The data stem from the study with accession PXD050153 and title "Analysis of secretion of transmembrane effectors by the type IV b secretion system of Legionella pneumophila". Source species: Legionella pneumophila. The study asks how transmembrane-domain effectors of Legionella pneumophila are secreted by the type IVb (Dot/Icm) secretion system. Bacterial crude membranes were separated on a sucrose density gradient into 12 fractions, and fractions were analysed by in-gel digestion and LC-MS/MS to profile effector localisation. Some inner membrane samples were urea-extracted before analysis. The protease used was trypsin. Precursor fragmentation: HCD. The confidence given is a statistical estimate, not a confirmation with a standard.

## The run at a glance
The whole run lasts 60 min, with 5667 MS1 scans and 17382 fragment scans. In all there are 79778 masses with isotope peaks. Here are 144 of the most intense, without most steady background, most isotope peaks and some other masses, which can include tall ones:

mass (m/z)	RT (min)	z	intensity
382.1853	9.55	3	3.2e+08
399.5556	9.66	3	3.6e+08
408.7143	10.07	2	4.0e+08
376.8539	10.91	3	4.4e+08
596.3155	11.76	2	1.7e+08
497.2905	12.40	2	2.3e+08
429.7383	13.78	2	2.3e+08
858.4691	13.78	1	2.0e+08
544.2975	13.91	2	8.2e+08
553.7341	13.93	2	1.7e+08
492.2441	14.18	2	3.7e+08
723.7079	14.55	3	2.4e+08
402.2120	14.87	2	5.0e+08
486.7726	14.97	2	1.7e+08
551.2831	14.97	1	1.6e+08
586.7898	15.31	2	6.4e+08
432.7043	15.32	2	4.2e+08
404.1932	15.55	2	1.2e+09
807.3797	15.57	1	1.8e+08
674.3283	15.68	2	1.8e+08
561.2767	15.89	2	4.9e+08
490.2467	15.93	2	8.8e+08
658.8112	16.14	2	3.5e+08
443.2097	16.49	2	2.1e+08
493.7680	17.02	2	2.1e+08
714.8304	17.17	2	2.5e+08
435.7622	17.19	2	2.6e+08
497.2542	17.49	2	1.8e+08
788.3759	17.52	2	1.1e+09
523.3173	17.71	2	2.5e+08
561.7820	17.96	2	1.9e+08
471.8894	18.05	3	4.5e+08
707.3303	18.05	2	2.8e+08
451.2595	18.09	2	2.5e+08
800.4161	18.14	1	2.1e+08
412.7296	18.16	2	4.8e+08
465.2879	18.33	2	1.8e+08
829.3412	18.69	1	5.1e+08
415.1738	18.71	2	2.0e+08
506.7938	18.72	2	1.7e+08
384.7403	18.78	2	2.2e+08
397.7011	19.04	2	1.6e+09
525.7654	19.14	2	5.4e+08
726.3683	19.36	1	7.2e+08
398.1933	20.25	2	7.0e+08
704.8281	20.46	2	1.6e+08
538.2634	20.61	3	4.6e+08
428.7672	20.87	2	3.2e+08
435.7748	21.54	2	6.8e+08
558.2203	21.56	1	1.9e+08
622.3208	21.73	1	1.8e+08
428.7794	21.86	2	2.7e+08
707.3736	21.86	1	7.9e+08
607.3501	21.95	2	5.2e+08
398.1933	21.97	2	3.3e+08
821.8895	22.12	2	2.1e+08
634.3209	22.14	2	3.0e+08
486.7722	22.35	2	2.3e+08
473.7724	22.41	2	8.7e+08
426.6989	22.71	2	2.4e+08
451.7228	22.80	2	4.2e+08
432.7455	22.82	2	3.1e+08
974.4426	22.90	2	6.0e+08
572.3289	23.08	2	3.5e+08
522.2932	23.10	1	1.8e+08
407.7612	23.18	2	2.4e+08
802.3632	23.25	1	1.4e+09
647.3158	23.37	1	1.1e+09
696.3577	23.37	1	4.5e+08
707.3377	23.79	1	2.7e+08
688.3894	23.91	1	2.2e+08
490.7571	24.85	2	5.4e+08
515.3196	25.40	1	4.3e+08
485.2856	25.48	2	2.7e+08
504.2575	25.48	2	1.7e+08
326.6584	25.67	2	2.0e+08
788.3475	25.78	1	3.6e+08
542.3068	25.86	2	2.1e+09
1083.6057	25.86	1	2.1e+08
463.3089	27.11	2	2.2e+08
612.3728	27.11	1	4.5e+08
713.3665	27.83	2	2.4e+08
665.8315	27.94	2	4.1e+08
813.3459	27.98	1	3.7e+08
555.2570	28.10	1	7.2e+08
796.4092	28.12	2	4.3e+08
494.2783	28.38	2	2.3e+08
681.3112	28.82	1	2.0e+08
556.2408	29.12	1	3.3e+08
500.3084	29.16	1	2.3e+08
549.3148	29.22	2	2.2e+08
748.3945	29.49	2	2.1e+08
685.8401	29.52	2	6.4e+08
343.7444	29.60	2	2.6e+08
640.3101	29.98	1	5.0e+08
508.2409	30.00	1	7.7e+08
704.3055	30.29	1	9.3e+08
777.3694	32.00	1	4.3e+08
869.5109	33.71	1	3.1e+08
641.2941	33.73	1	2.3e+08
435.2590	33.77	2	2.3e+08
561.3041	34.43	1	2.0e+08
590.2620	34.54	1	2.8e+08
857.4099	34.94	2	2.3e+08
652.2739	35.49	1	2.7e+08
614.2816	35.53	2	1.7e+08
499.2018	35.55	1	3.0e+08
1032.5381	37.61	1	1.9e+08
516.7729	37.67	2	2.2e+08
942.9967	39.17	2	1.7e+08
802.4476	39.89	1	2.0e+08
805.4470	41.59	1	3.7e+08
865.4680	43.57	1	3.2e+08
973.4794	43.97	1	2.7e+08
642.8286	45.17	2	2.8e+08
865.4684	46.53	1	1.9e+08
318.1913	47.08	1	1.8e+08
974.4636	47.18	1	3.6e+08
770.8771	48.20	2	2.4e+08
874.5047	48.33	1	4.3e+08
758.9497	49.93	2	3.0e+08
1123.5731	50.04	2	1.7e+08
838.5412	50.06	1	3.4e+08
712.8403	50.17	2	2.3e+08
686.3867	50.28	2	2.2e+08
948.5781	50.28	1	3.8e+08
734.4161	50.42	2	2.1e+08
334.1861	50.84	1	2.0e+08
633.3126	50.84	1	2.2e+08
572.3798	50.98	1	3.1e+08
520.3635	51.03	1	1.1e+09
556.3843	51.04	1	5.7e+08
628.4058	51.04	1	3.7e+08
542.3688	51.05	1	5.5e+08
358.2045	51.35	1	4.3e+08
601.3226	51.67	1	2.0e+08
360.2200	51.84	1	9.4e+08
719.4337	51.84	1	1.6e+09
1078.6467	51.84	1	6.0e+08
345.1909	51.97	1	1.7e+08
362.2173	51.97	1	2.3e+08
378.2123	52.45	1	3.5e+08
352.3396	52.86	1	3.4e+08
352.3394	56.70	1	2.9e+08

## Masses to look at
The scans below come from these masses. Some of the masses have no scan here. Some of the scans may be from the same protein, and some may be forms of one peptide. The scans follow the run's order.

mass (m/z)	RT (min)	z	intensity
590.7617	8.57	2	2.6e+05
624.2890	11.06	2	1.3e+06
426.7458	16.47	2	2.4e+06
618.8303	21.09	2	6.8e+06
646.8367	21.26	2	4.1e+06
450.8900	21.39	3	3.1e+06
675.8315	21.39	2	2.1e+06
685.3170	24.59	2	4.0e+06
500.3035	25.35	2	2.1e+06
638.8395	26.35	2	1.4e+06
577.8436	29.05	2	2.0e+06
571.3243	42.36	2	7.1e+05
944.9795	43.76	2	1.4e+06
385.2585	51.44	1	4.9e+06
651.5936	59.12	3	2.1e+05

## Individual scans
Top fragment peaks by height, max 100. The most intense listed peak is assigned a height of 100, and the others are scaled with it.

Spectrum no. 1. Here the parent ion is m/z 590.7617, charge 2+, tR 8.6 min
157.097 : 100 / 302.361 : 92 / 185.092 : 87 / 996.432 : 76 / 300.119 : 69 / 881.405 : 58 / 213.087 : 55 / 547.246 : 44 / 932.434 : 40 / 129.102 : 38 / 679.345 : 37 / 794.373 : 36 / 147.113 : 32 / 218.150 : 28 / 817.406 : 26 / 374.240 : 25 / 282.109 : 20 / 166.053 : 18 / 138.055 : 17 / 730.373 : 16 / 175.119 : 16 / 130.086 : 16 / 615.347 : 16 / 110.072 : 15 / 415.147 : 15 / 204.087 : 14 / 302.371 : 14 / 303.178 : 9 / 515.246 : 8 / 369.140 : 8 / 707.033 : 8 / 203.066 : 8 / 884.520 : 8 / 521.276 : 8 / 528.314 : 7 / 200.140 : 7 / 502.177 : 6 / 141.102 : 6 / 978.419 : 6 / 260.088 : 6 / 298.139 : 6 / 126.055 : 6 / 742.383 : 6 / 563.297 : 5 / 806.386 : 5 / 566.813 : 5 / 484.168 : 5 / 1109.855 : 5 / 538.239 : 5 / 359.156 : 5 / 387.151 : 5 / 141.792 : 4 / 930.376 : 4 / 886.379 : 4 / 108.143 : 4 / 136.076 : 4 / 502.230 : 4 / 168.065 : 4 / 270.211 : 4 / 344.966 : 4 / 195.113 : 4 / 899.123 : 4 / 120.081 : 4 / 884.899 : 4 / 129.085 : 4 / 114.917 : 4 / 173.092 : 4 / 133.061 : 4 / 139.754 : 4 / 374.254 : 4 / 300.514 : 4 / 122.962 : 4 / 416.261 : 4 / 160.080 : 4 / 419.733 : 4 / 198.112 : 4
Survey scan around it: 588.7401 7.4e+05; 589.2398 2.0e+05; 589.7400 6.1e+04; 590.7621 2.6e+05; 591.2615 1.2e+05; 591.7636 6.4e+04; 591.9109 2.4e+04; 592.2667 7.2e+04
Possible peptides:
1. SPDSDSAM[Oxidation]GVAK (almost certain)
Source protein: L-tyrosine/L-tryptophan isonitrile synthase family protein (JBJ86_07100, A0AAN5T0M1)
Marked peaks:
157.10: a2
185.09: b2
996.43: y10
300.12: b3
881.41: y9
213.09: int PD
547.25: y11++
932.43: y10-CH4SO
129.10: y1-H2O
679.35: y7
794.37: y8
147.11: y1
218.15: y2
817.41: y9-CH4SO
374.24: y4
282.11: b3-H2O
730.37: y8-CH4SO
130.09: y1-NH3
615.35: y7-CH4SO
415.15: int PDSD
515.25: y11-CH4SO++
369.14: b4-H2O
203.07: int DS
521.28: y5
528.31: y6-CH4SO
200.14: y2-H2O
502.18: b5
978.42: y10-H2O
484.17: b5-H2O
538.24: y11-H2O++
359.16: a4
387.15: b4

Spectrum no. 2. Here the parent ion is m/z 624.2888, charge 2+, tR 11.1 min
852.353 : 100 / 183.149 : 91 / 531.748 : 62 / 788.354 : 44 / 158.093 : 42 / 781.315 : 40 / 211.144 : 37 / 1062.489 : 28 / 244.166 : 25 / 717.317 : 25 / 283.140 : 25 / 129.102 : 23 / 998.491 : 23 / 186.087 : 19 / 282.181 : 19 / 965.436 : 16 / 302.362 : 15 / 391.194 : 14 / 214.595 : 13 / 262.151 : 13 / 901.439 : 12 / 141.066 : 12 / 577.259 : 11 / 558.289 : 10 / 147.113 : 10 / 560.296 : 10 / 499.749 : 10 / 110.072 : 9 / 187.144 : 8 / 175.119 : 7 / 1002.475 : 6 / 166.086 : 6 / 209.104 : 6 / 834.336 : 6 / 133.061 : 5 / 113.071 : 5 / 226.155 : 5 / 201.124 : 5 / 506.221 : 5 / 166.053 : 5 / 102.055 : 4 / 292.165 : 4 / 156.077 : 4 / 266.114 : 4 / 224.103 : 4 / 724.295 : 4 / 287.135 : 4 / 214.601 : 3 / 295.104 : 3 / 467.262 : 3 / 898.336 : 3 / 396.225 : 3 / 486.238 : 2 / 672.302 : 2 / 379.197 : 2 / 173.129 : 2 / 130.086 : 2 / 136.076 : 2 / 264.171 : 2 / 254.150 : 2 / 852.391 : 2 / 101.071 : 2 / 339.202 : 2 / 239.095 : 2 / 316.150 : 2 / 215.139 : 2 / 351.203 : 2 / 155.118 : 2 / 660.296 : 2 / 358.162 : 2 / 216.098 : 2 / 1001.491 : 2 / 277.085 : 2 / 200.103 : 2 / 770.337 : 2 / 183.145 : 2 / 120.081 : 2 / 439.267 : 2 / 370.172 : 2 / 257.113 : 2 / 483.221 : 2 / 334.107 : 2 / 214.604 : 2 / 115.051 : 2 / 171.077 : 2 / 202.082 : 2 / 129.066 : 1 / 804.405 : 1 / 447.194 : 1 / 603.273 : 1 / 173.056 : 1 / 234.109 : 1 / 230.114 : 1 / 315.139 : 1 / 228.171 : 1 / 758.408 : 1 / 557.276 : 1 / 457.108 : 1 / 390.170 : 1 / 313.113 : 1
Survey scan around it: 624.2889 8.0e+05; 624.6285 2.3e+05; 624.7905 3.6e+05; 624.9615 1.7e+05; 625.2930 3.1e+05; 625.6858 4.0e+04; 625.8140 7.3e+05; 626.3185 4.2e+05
Possible peptides:
1. NAPIAGM[Oxidation]ADESR (almost certain)
Source protein: GMP synthase [glutamine-hydrolyzing] (guaA, Q5ZUS0)
Marked peaks:
852.35: y8
183.15: int PI-CO
531.75: y10++
788.35: y8-CH4SO
158.09: a2
781.32: y7
211.14: int PI
1062.49: y10
717.32: y7-CH4SO
283.14: b3
998.49: y10-CH4SO
186.09: b2
282.18: int API
965.44: y9
391.19: y3
262.15: y2
901.44: y9-CH4SO
577.26: y5
499.75: y10-CH4SO++
175.12: y1
834.34: y8-H2O
506.22: y4
102.06: immonium E
266.11: b3-NH3
724.30: y6
467.26: b5
396.23: b4
486.24: int PIAGM[Oxidation]
379.20: b4-NH3
101.07: int AG-CO
339.20: int PIAG
660.30: y6-CH4SO
439.27: a5
483.22: y9++
334.11: int M[Oxidation]AD
129.07: int AG
557.28: int PIAGM[Oxidation]A

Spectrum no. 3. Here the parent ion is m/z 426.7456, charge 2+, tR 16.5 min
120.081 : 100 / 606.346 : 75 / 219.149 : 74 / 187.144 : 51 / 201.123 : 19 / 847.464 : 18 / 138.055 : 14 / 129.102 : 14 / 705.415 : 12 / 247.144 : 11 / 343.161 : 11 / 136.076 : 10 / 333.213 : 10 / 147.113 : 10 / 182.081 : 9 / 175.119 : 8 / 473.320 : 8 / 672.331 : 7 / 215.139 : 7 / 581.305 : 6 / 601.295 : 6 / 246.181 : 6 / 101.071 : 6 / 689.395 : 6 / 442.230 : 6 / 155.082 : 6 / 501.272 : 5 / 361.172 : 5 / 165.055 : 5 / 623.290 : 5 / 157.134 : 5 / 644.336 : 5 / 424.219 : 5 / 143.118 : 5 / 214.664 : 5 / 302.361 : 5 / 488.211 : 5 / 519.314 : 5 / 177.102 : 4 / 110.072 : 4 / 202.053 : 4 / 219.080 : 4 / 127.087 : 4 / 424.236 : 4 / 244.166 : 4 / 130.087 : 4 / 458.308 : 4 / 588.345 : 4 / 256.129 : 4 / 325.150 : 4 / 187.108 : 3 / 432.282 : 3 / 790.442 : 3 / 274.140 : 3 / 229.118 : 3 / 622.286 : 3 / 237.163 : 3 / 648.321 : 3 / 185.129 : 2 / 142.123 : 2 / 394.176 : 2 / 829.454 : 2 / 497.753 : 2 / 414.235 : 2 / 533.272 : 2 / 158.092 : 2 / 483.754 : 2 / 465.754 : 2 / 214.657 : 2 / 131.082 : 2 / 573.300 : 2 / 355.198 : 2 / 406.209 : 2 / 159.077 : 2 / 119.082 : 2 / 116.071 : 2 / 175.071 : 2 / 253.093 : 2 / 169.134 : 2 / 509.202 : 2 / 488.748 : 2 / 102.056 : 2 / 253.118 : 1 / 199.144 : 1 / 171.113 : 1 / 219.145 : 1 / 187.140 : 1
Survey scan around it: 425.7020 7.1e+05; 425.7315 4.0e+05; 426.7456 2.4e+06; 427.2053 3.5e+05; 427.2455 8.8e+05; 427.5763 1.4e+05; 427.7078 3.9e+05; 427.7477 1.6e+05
Possible peptides:
1. FVSSVSVK (almost certain)
Source protein: Dot/Icm secretion system substrate (NCTC12000_01122, A0A378KBL7)
Marked peaks:
120.08: immonium F
606.35: y6
219.15: a2
129.10: y1-H2O
705.42: y7
247.14: b2
333.21: y3
147.11: y1
246.18: y2
361.17: int SSVS
519.31: y5
130.09: y1-NH3
256.13: int VSS-H2O
187.11: int VS
432.28: y4
274.14: int VSS
175.07: int SS

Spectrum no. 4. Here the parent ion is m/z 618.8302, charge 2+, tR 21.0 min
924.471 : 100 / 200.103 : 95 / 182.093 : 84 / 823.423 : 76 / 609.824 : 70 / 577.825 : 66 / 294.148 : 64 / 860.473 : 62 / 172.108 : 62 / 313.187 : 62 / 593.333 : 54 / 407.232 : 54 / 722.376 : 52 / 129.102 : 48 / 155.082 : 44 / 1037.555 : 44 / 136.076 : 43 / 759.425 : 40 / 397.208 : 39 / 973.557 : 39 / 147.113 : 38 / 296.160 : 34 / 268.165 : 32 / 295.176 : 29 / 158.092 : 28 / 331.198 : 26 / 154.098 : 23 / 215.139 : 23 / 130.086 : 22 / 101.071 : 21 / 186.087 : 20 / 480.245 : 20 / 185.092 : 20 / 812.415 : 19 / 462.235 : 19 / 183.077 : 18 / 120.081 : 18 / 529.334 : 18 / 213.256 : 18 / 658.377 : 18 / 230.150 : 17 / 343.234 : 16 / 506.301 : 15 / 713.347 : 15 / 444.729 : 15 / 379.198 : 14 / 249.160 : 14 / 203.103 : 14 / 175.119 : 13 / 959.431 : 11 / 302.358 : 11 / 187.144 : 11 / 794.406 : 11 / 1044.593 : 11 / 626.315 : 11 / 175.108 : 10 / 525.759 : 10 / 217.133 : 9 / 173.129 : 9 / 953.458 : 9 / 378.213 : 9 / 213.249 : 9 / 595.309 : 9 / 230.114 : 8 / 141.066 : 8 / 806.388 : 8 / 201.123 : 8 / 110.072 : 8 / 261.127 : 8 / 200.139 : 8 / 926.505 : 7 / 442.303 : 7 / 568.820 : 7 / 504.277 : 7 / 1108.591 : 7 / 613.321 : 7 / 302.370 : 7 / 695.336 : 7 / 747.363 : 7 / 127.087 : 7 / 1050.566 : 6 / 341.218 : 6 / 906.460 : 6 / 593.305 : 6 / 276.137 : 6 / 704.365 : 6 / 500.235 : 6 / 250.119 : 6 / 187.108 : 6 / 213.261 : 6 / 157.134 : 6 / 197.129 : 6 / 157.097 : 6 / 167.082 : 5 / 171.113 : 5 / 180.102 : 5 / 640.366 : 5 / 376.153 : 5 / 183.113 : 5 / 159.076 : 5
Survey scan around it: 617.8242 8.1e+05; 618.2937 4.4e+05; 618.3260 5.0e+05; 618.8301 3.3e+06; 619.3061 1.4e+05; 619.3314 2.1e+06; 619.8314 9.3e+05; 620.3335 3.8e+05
Possible peptides:
1. QAITTESVLM[Oxidation]K (almost certain)
Source protein: Small ribosomal subunit protein bS6 (rpsF, Q5ZV48)
Marked peaks:
924.47: y8
200.10: b2
182.09: b2-H2O
823.42: y7
609.82: parent-H2O++
294.15: y2
860.47: y8-CH4SO
172.11: a2
313.19: b3
593.33: y5
407.23: y3
722.38: y6
129.10: y1-H2O
1037.56: y9
759.43: y7-CH4SO
397.21: b4-NH3
973.56: y9-CH4SO
147.11: y1
296.16: b3-NH3
295.18: b3-H2O
215.14: int IT
130.09: y1-NH3
101.07: a1
185.09: int TT-H2O
812.42: b8-H2O
183.08: b2-NH3
529.33: y5-CH4SO
658.38: y6-CH4SO
230.15: y2-CH4SO
343.23: y3-CH4SO
506.30: y4
713.35: b7-H2O
203.10: int TT
187.14: int IT-CO
1044.59: y10-CH4SO
626.32: b6-H2O
175.11: int TT-CO
261.13: int LM[Oxidation]
442.30: y4-CH4SO
1108.59: y10
906.46: y8-H2O
276.14: y2-H2O
704.37: y6-H2O
187.11: int SV
197.13: int IT-H2O

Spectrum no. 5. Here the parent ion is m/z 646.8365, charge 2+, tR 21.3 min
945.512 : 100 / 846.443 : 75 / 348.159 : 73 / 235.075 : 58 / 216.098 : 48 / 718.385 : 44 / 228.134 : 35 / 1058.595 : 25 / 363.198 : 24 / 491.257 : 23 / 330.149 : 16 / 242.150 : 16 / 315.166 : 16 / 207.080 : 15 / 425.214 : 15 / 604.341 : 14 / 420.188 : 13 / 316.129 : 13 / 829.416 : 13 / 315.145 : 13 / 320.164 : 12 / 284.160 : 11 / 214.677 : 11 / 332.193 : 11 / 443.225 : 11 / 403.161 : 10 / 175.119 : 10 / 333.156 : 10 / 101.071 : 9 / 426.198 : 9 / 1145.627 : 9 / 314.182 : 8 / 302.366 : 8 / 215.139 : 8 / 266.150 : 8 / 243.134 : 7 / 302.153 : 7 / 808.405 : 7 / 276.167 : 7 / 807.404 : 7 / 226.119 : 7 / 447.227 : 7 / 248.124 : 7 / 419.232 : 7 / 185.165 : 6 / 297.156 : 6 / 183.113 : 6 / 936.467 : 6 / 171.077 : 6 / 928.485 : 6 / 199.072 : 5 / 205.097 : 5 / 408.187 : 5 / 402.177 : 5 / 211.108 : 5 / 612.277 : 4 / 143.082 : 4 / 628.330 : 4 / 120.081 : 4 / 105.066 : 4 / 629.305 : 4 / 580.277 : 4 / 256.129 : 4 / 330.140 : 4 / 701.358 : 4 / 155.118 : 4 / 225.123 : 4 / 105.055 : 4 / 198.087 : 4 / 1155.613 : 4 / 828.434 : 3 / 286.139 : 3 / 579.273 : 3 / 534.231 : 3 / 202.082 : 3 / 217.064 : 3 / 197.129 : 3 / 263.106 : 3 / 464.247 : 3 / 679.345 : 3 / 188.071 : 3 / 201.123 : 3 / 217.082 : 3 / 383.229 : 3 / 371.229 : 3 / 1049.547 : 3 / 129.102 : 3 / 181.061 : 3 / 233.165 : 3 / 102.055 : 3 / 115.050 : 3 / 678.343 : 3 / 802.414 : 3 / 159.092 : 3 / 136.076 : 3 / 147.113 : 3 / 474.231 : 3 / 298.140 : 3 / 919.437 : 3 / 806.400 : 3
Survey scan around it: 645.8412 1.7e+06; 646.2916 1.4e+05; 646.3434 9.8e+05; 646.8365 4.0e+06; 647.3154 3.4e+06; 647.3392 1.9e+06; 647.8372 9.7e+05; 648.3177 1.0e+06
Possible peptides:
1. M[Oxidation]SIVQNLQSTR (almost certain)
Source protein: Type IV pilus assembly protein PilN (NCTC12000_01086, A0A378K2G2)
Marked peaks:
945.51: y8
846.44: y7
348.16: b3
235.08: b2
216.10: int QS
718.39: y6
228.13: int VQ
1058.60: y9
363.20: y3
491.26: y4
330.15: b3-H2O
242.15: int LQ
207.08: a2
604.34: y5
829.42: y7-NH3
320.16: a3
284.16: b3-CH4SO
443.23: int NLQS
175.12: y1
101.07: immonium Q
1145.63: y10
276.17: y2
447.23: b4
419.23: a4
183.11: int SI-H2O
171.08: b2-CH4SO
928.49: y8-NH3
701.36: y6-NH3
198.09: int QS-H2O
828.43: y7-H2O
217.06: b2-H2O
201.12: int SI
383.23: b4-CH4SO
802.41: b7
474.23: y4-NH3

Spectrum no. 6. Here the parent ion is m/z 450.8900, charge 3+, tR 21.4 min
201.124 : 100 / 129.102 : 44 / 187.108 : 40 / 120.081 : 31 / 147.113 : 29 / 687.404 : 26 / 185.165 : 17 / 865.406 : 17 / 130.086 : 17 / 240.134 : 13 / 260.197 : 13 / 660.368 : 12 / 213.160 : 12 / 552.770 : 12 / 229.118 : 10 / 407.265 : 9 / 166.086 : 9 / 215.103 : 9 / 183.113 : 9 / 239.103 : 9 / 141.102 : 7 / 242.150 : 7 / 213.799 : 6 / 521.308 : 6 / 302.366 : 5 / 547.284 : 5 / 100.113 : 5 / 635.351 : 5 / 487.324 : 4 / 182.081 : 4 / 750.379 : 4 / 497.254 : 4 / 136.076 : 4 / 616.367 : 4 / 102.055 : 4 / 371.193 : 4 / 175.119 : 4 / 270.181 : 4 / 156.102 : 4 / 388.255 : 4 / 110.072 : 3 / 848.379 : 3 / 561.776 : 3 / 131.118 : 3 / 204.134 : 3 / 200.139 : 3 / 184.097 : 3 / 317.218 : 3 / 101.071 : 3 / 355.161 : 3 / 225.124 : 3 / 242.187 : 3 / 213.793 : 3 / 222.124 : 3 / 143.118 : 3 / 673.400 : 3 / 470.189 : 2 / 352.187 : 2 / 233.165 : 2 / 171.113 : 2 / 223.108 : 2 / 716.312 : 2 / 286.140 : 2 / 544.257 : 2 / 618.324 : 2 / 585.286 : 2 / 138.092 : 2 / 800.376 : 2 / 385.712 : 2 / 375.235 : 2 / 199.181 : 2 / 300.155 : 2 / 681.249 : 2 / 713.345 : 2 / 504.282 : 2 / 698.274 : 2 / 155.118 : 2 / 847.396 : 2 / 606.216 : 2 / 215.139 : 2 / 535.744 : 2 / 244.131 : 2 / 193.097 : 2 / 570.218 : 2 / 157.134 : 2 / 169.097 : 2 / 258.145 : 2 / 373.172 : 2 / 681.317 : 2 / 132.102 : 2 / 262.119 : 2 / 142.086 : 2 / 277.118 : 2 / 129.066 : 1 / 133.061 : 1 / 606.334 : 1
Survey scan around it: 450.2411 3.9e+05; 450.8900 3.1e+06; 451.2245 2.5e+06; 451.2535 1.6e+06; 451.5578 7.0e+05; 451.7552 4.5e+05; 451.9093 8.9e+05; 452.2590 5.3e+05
Possible peptides:
1. DLEKDDNNFLK (almost certain)
Source protein: DUF4156 domain-containing protein (JBJ86_04725, A0AAN5T2M4)
Marked peaks:
201.12: a2
129.10: y1-H2O
120.08: immonium F
147.11: y1
865.41: y7
130.09: y1-NH3
240.13: int EK-H2O
260.20: y2
552.77: y9-H2O++
229.12: b2
407.27: y3
521.31: y4
635.35: y5
750.38: y6
497.25: y8++
102.06: immonium E
848.38: y7-NH3
561.78: y9++
204.13: y3++
355.16: int EKD-H2O
242.19: y2-H2O
716.31: b6
504.28: y4-NH3
847.40: y7-H2O
244.13: int KD
258.15: int EK
373.17: int EKD
262.12: int NF

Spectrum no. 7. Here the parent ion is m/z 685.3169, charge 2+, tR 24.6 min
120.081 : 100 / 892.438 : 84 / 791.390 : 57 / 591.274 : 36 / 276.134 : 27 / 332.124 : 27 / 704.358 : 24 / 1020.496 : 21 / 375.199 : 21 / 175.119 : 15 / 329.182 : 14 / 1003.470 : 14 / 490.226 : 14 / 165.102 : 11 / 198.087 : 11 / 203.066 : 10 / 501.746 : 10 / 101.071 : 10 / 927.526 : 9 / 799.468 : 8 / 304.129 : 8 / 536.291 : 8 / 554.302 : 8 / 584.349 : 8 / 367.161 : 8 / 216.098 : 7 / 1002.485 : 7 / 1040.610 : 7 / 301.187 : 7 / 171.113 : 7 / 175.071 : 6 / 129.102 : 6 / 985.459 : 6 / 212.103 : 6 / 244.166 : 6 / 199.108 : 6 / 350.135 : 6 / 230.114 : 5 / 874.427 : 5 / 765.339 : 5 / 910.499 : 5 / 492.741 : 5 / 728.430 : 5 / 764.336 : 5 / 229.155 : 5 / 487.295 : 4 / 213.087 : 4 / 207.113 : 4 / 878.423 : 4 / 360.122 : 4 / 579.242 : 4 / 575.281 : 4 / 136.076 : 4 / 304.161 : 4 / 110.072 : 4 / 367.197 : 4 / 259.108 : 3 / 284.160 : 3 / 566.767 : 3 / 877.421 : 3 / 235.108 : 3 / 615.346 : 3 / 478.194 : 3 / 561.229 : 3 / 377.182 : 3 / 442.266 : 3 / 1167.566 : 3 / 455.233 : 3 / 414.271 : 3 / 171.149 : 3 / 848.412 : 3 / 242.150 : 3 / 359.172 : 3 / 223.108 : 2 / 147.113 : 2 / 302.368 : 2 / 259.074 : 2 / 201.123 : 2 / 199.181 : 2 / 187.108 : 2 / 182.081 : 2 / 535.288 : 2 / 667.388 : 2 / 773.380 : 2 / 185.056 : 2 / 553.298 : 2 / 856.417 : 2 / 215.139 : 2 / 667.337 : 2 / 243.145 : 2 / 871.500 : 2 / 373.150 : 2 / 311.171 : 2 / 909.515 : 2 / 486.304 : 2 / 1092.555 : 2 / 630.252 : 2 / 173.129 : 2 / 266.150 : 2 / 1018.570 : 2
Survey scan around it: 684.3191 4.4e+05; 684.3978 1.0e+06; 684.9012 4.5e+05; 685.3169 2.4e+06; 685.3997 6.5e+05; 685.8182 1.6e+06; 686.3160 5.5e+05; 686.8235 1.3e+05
Possible peptides:
1. DSFQTSLTDAER (almost certain)
Source protein: Stringent starvation protein A (sspA, Q5ZS17)
Marked peaks:
120.08: immonium F
892.44: y8
791.39: y7
591.27: y5
276.13: int FQ
332.12: b3-H2O
704.36: y6
1020.50: y9
375.20: y3
175.12: y1
1003.47: y9-NH3
490.23: y4
203.07: b2
501.75: y9-H2O++
101.07: immonium Q
1002.49: y9-H2O
175.07: a2
212.10: int QT-H2O
350.14: b3
230.11: int QT
874.43: y8-H2O
207.11: int SF-CO
579.24: b5
575.28: y10-H2O++
304.16: y2
235.11: int SF
478.19: b4
561.23: b5-H2O
377.18: int FQT
1167.57: y10
359.17: int FQT-H2O
201.12: int SL
773.38: y7-H2O
185.06: b2-H2O
215.14: int LT
173.13: int SL-CO

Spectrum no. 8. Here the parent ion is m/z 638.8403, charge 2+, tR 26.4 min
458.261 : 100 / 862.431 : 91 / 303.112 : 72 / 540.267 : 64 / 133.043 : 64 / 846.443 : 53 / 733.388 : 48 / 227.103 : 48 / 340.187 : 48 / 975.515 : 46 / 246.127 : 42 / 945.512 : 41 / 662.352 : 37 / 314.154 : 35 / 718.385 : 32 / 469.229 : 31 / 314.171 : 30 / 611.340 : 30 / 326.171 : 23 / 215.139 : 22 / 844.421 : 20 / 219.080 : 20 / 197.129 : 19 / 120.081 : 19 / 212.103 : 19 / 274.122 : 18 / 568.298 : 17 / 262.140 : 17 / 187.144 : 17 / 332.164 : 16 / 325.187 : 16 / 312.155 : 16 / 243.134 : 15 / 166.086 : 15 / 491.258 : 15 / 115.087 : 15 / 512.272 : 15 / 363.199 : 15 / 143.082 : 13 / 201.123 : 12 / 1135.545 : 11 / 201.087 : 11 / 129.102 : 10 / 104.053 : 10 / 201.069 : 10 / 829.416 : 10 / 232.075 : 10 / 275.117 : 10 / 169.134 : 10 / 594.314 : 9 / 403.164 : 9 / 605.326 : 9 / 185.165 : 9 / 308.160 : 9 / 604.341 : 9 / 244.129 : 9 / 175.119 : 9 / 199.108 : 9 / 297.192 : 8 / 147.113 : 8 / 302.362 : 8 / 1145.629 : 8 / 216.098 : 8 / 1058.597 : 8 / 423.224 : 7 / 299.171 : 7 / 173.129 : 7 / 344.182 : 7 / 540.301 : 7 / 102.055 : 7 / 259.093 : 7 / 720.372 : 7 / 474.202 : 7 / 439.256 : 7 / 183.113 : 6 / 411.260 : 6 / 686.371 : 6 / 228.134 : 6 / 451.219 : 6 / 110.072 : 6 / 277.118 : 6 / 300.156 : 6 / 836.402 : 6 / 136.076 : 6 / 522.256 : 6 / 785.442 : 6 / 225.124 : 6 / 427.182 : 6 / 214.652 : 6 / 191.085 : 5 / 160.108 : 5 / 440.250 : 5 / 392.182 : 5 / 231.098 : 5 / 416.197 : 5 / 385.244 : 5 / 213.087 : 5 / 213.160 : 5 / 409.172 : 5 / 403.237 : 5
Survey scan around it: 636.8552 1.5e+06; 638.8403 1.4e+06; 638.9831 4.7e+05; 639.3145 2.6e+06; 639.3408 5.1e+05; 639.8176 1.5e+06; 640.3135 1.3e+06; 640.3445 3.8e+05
Against scan 5, this peptide measures about 15.99 Da lighter. The peaks in common include scan 5's y3, y4, y5, y6, y7, y8, y9 and y10. Moved by the same mass: that scan's b2 to 219.08, b3 to 332.16.
Possible peptides:
1. MSIVQNLQSTR (almost certain)
Source protein: Type IV pilus assembly protein PilN (NCTC12000_01086, A0A378K2G2)
Marked peaks:
846.44: y7
945.51: y8
314.15: b3-H2O
718.39: y6
219.08: b2
332.16: b3
491.26: y4
363.20: y3
104.05: immonium M
201.07: b2-H2O
829.42: y7-NH3
604.34: y5
175.12: y1
1145.63: y10
1058.60: y9
191.09: a2

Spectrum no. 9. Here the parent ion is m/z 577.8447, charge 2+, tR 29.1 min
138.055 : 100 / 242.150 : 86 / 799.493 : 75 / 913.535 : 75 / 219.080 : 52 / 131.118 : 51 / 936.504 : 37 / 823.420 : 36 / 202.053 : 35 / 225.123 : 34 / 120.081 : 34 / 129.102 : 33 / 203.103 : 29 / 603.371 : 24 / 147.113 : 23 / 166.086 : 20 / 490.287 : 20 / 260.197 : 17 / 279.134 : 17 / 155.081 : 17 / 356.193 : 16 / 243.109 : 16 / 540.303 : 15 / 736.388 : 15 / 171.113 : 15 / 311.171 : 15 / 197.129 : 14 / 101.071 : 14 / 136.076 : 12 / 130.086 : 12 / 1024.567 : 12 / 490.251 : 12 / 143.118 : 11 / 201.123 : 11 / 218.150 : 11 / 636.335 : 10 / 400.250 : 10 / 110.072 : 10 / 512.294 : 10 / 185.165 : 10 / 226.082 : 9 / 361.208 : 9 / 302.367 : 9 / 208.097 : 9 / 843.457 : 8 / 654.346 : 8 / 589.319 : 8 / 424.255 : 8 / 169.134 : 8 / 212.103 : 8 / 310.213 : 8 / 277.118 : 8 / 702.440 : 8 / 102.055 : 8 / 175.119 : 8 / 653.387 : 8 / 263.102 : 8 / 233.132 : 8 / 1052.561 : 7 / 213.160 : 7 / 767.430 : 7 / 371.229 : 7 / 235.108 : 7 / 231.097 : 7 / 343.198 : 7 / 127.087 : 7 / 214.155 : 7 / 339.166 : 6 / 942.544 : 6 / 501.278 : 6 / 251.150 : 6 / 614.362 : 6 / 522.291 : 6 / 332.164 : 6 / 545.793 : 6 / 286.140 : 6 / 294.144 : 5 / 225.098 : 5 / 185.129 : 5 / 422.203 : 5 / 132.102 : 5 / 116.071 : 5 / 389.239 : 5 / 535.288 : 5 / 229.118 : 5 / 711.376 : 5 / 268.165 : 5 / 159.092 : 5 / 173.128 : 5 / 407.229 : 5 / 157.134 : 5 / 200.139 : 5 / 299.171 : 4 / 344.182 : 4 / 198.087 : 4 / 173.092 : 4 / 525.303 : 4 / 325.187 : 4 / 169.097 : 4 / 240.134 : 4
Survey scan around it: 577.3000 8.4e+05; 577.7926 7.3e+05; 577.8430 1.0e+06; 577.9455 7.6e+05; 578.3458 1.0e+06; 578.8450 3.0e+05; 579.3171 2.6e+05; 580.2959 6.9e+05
Possible peptides:
1. IQNPVLTEIK (almost certain)
Source protein: Type IV pilus assembly protein PilN (NCTC12000_01086, A0A378K2G2)
Marked peaks:
242.15: b2
799.49: y7
913.54: y8
225.12: b2-NH3
129.10: y1-H2O
603.37: y5
147.11: y1
490.29: y4
260.20: y2
356.19: b3
540.30: int PVLTE
311.17: int NPV
101.07: immonium Q
130.09: y1-NH3
1024.57: y9-NH3
400.25: y7++
512.29: y9-H2O++
424.26: int NPVL
310.21: int PVL
702.44: y6
102.06: immonium E
653.39: int PVLTEI
371.23: y3-H2O
214.16: a2
339.17: b3-NH3
389.24: y3
535.29: b5-NH3
344.18: int LTE

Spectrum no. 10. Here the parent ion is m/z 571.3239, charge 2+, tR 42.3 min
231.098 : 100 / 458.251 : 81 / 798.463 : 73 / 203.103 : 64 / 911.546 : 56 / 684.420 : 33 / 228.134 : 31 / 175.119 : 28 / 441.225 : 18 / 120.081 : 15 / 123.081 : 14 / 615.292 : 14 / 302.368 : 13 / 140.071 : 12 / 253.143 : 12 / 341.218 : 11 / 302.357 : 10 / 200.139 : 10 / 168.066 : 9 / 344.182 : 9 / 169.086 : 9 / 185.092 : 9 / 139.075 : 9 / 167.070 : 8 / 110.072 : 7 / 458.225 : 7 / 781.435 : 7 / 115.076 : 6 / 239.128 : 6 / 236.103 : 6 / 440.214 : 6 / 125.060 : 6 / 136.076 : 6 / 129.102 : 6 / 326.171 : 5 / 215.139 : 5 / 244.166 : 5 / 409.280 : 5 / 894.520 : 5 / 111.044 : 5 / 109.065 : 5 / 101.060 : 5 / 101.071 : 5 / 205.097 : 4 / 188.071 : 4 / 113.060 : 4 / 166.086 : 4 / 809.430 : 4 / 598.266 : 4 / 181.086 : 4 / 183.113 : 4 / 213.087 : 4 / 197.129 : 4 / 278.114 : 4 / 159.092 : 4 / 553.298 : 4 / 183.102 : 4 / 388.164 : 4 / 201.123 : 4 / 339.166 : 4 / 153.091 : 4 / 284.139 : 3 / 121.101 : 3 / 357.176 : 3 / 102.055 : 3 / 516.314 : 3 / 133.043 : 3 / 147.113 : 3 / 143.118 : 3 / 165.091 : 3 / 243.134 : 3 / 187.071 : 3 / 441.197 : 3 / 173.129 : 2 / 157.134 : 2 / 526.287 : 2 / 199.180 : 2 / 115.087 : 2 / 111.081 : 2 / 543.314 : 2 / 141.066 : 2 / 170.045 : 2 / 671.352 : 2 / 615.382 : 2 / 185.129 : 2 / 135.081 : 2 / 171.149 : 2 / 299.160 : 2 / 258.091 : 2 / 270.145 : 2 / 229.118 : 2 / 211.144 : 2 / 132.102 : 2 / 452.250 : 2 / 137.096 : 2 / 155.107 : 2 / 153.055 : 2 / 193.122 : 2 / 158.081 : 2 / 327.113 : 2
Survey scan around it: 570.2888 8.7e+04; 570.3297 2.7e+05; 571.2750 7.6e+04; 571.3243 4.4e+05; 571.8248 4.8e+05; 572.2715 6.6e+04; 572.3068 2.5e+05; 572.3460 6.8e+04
Possible peptides:
1. TEINLLPWR (almost certain)
Source protein: Type IV pilus assembly protein PilN (NCTC12000_01086, A0A378K2G2)
Marked peaks:
231.10: b2
458.25: y3
798.46: y6
203.10: a2
911.55: y7
684.42: y5
228.13: int IN
175.12: y1
441.23: y3-NH3
341.22: int INL
200.14: int IN-CO
344.18: b3
458.23: b4
440.21: b4-H2O
326.17: b3-H2O
215.14: int EI-CO
894.52: y7-NH3
213.09: b2-H2O
159.09: immonium W
553.30: b5-H2O
339.17: int EIN-H2O
284.14: int PW
357.18: int EIN
102.06: immonium E
243.13: int EI
441.20: b4-NH3
211.14: int LP

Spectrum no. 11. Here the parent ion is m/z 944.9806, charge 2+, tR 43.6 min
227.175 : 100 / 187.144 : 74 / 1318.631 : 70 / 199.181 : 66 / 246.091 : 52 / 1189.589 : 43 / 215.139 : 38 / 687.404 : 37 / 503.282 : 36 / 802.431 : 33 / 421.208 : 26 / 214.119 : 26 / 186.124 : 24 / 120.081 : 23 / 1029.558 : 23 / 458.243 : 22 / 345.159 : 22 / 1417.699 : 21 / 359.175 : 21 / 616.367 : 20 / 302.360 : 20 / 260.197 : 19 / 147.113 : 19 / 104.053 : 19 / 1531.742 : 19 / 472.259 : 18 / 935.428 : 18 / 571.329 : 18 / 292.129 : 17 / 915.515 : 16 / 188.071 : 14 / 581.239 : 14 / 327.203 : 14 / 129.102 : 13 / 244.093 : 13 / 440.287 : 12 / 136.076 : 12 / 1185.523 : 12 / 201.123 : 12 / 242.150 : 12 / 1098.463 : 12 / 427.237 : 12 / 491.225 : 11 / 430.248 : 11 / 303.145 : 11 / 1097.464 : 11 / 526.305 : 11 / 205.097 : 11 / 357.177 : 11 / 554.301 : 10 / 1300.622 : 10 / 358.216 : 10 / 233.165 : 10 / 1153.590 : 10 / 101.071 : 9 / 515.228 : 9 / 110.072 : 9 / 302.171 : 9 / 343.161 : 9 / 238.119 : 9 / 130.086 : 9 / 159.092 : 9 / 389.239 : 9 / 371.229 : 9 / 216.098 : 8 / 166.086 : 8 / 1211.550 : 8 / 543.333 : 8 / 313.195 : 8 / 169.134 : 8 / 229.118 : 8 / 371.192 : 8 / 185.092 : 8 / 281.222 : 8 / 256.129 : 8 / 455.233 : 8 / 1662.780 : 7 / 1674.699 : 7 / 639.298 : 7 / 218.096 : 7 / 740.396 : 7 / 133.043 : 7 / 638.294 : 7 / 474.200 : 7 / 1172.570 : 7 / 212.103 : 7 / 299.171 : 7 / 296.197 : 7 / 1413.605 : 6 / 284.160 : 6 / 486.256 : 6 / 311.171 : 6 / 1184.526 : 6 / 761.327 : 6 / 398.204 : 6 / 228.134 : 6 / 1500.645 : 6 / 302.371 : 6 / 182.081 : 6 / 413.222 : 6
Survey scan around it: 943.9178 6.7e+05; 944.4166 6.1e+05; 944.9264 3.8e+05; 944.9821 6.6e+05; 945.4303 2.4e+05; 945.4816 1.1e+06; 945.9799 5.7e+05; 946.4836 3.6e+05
Possible peptides:
1. ILMNVEC[Carbamidomethyl]NLDALNEIK (almost certain)
Source protein: Small ribosomal subunit protein bS6 (rpsF, Q5ZV48)
Marked peaks:
227.18: b2
1318.63: y11
199.18: a2
246.09: int MN
1189.59: y10
687.40: y6
503.28: y4
802.43: y7
214.12: int NV
186.12: int NV-CO
1029.56: y9
458.24: int LMNV
345.16: int MNV
1417.70: y12
359.18: int LMN
616.37: y5
260.20: y2
147.11: y1
104.05: immonium M
1531.74: y13
472.26: b4
571.33: b5
915.52: y8
129.10: y1-H2O
244.09: int NE
1185.52: b10-NH3
201.12: int VE-CO
357.18: int LNE
554.30: b5-NH3
1300.62: y11-H2O
358.22: b3
343.16: int NVE
130.09: y1-NH3
389.24: y3
371.23: y3-H2O
216.10: int NE-CO
543.33: a5
229.12: int VE
455.23: b4-NH3
1662.78: y14
218.10: int MN-CO
133.04: immonium C(cam)
474.20: int MNVE
1172.57: y10-NH3
299.17: int ALN
486.26: y4-NH3
228.13: int NL

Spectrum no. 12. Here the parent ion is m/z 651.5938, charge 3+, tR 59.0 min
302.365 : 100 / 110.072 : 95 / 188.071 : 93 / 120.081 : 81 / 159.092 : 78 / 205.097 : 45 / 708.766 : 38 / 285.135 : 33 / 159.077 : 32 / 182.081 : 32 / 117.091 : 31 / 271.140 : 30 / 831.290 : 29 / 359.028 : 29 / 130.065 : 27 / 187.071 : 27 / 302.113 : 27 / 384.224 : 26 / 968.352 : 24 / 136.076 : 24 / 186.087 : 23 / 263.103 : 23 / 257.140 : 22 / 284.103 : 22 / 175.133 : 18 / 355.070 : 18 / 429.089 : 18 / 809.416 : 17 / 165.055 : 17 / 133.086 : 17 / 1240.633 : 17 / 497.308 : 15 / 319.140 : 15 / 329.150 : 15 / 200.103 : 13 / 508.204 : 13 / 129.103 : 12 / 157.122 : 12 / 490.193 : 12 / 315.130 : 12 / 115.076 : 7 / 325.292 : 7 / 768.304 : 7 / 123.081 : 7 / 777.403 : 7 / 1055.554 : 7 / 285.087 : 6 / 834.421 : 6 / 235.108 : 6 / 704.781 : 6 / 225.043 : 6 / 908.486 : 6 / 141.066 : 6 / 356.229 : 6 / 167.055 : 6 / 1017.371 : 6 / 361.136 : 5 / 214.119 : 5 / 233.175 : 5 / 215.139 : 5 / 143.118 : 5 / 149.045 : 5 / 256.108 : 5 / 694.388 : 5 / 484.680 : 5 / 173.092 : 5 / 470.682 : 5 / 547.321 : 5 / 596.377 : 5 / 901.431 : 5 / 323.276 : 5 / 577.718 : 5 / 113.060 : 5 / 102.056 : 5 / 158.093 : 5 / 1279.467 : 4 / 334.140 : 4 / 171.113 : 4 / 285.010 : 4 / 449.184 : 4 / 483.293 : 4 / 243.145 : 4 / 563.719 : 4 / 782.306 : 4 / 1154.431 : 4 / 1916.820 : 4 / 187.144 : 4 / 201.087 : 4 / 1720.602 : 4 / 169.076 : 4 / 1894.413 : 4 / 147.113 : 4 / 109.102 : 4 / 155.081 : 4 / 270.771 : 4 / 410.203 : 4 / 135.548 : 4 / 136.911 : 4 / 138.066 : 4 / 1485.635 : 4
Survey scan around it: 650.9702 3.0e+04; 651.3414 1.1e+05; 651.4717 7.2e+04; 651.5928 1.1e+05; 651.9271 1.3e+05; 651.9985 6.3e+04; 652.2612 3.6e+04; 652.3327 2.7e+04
Possible peptides: no reliable match

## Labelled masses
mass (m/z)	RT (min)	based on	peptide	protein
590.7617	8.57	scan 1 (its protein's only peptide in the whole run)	SPDSDSAM[Oxidation]GVAK	L-tyrosine/L-tryptophan isonitrile synthase family protein (A0AAN5T0M1) (rests on one peptide)
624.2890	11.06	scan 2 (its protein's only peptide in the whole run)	NAPIAGM[Oxidation]ADESR	guaA (rests on one peptide)
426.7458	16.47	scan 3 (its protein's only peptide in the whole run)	FVSSVSVK	Dot/Icm secretion system substrate (A0A378KBL7) (rests on one peptide)
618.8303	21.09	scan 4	QAITTESVLM[Oxidation]K	rpsF
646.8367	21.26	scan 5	M[Oxidation]SIVQNLQSTR	Type IV pilus assembly protein PilN (A0A378K2G2)
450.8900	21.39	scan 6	DLEKDDNNFLK	DUF4156 domain-containing protein (A0AAN5T2M4)
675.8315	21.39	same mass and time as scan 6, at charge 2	DLEKDDNNFLK	DUF4156 domain-containing protein (A0AAN5T2M4)
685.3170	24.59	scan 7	DSFQTSLTDAER	sspA
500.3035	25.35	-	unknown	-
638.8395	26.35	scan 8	MSIVQNLQSTR	Type IV pilus assembly protein PilN (A0A378K2G2)
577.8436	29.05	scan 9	IQNPVLTEIK	Type IV pilus assembly protein PilN (A0A378K2G2)
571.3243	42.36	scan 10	TEINLLPWR	Type IV pilus assembly protein PilN (A0A378K2G2)
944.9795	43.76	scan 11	ILMNVEC[Carbamidomethyl]NLDALNEIK	rpsF
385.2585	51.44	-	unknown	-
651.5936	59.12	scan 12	unknown	-

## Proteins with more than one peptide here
- Scans 4 and 11: 2 peptides of Small ribosomal subunit protein bS6 (rpsF, Q5ZV48). These scans cover residues 60-75 and 94-104 of its 112 residues.
- Scans 5, 8, 9 and 10: 3 peptides of Type IV pilus assembly protein PilN (NCTC12000_01086, A0A378K2G2). These scans cover residues 2-10, 85-95 and 150-159 of its 182 residues.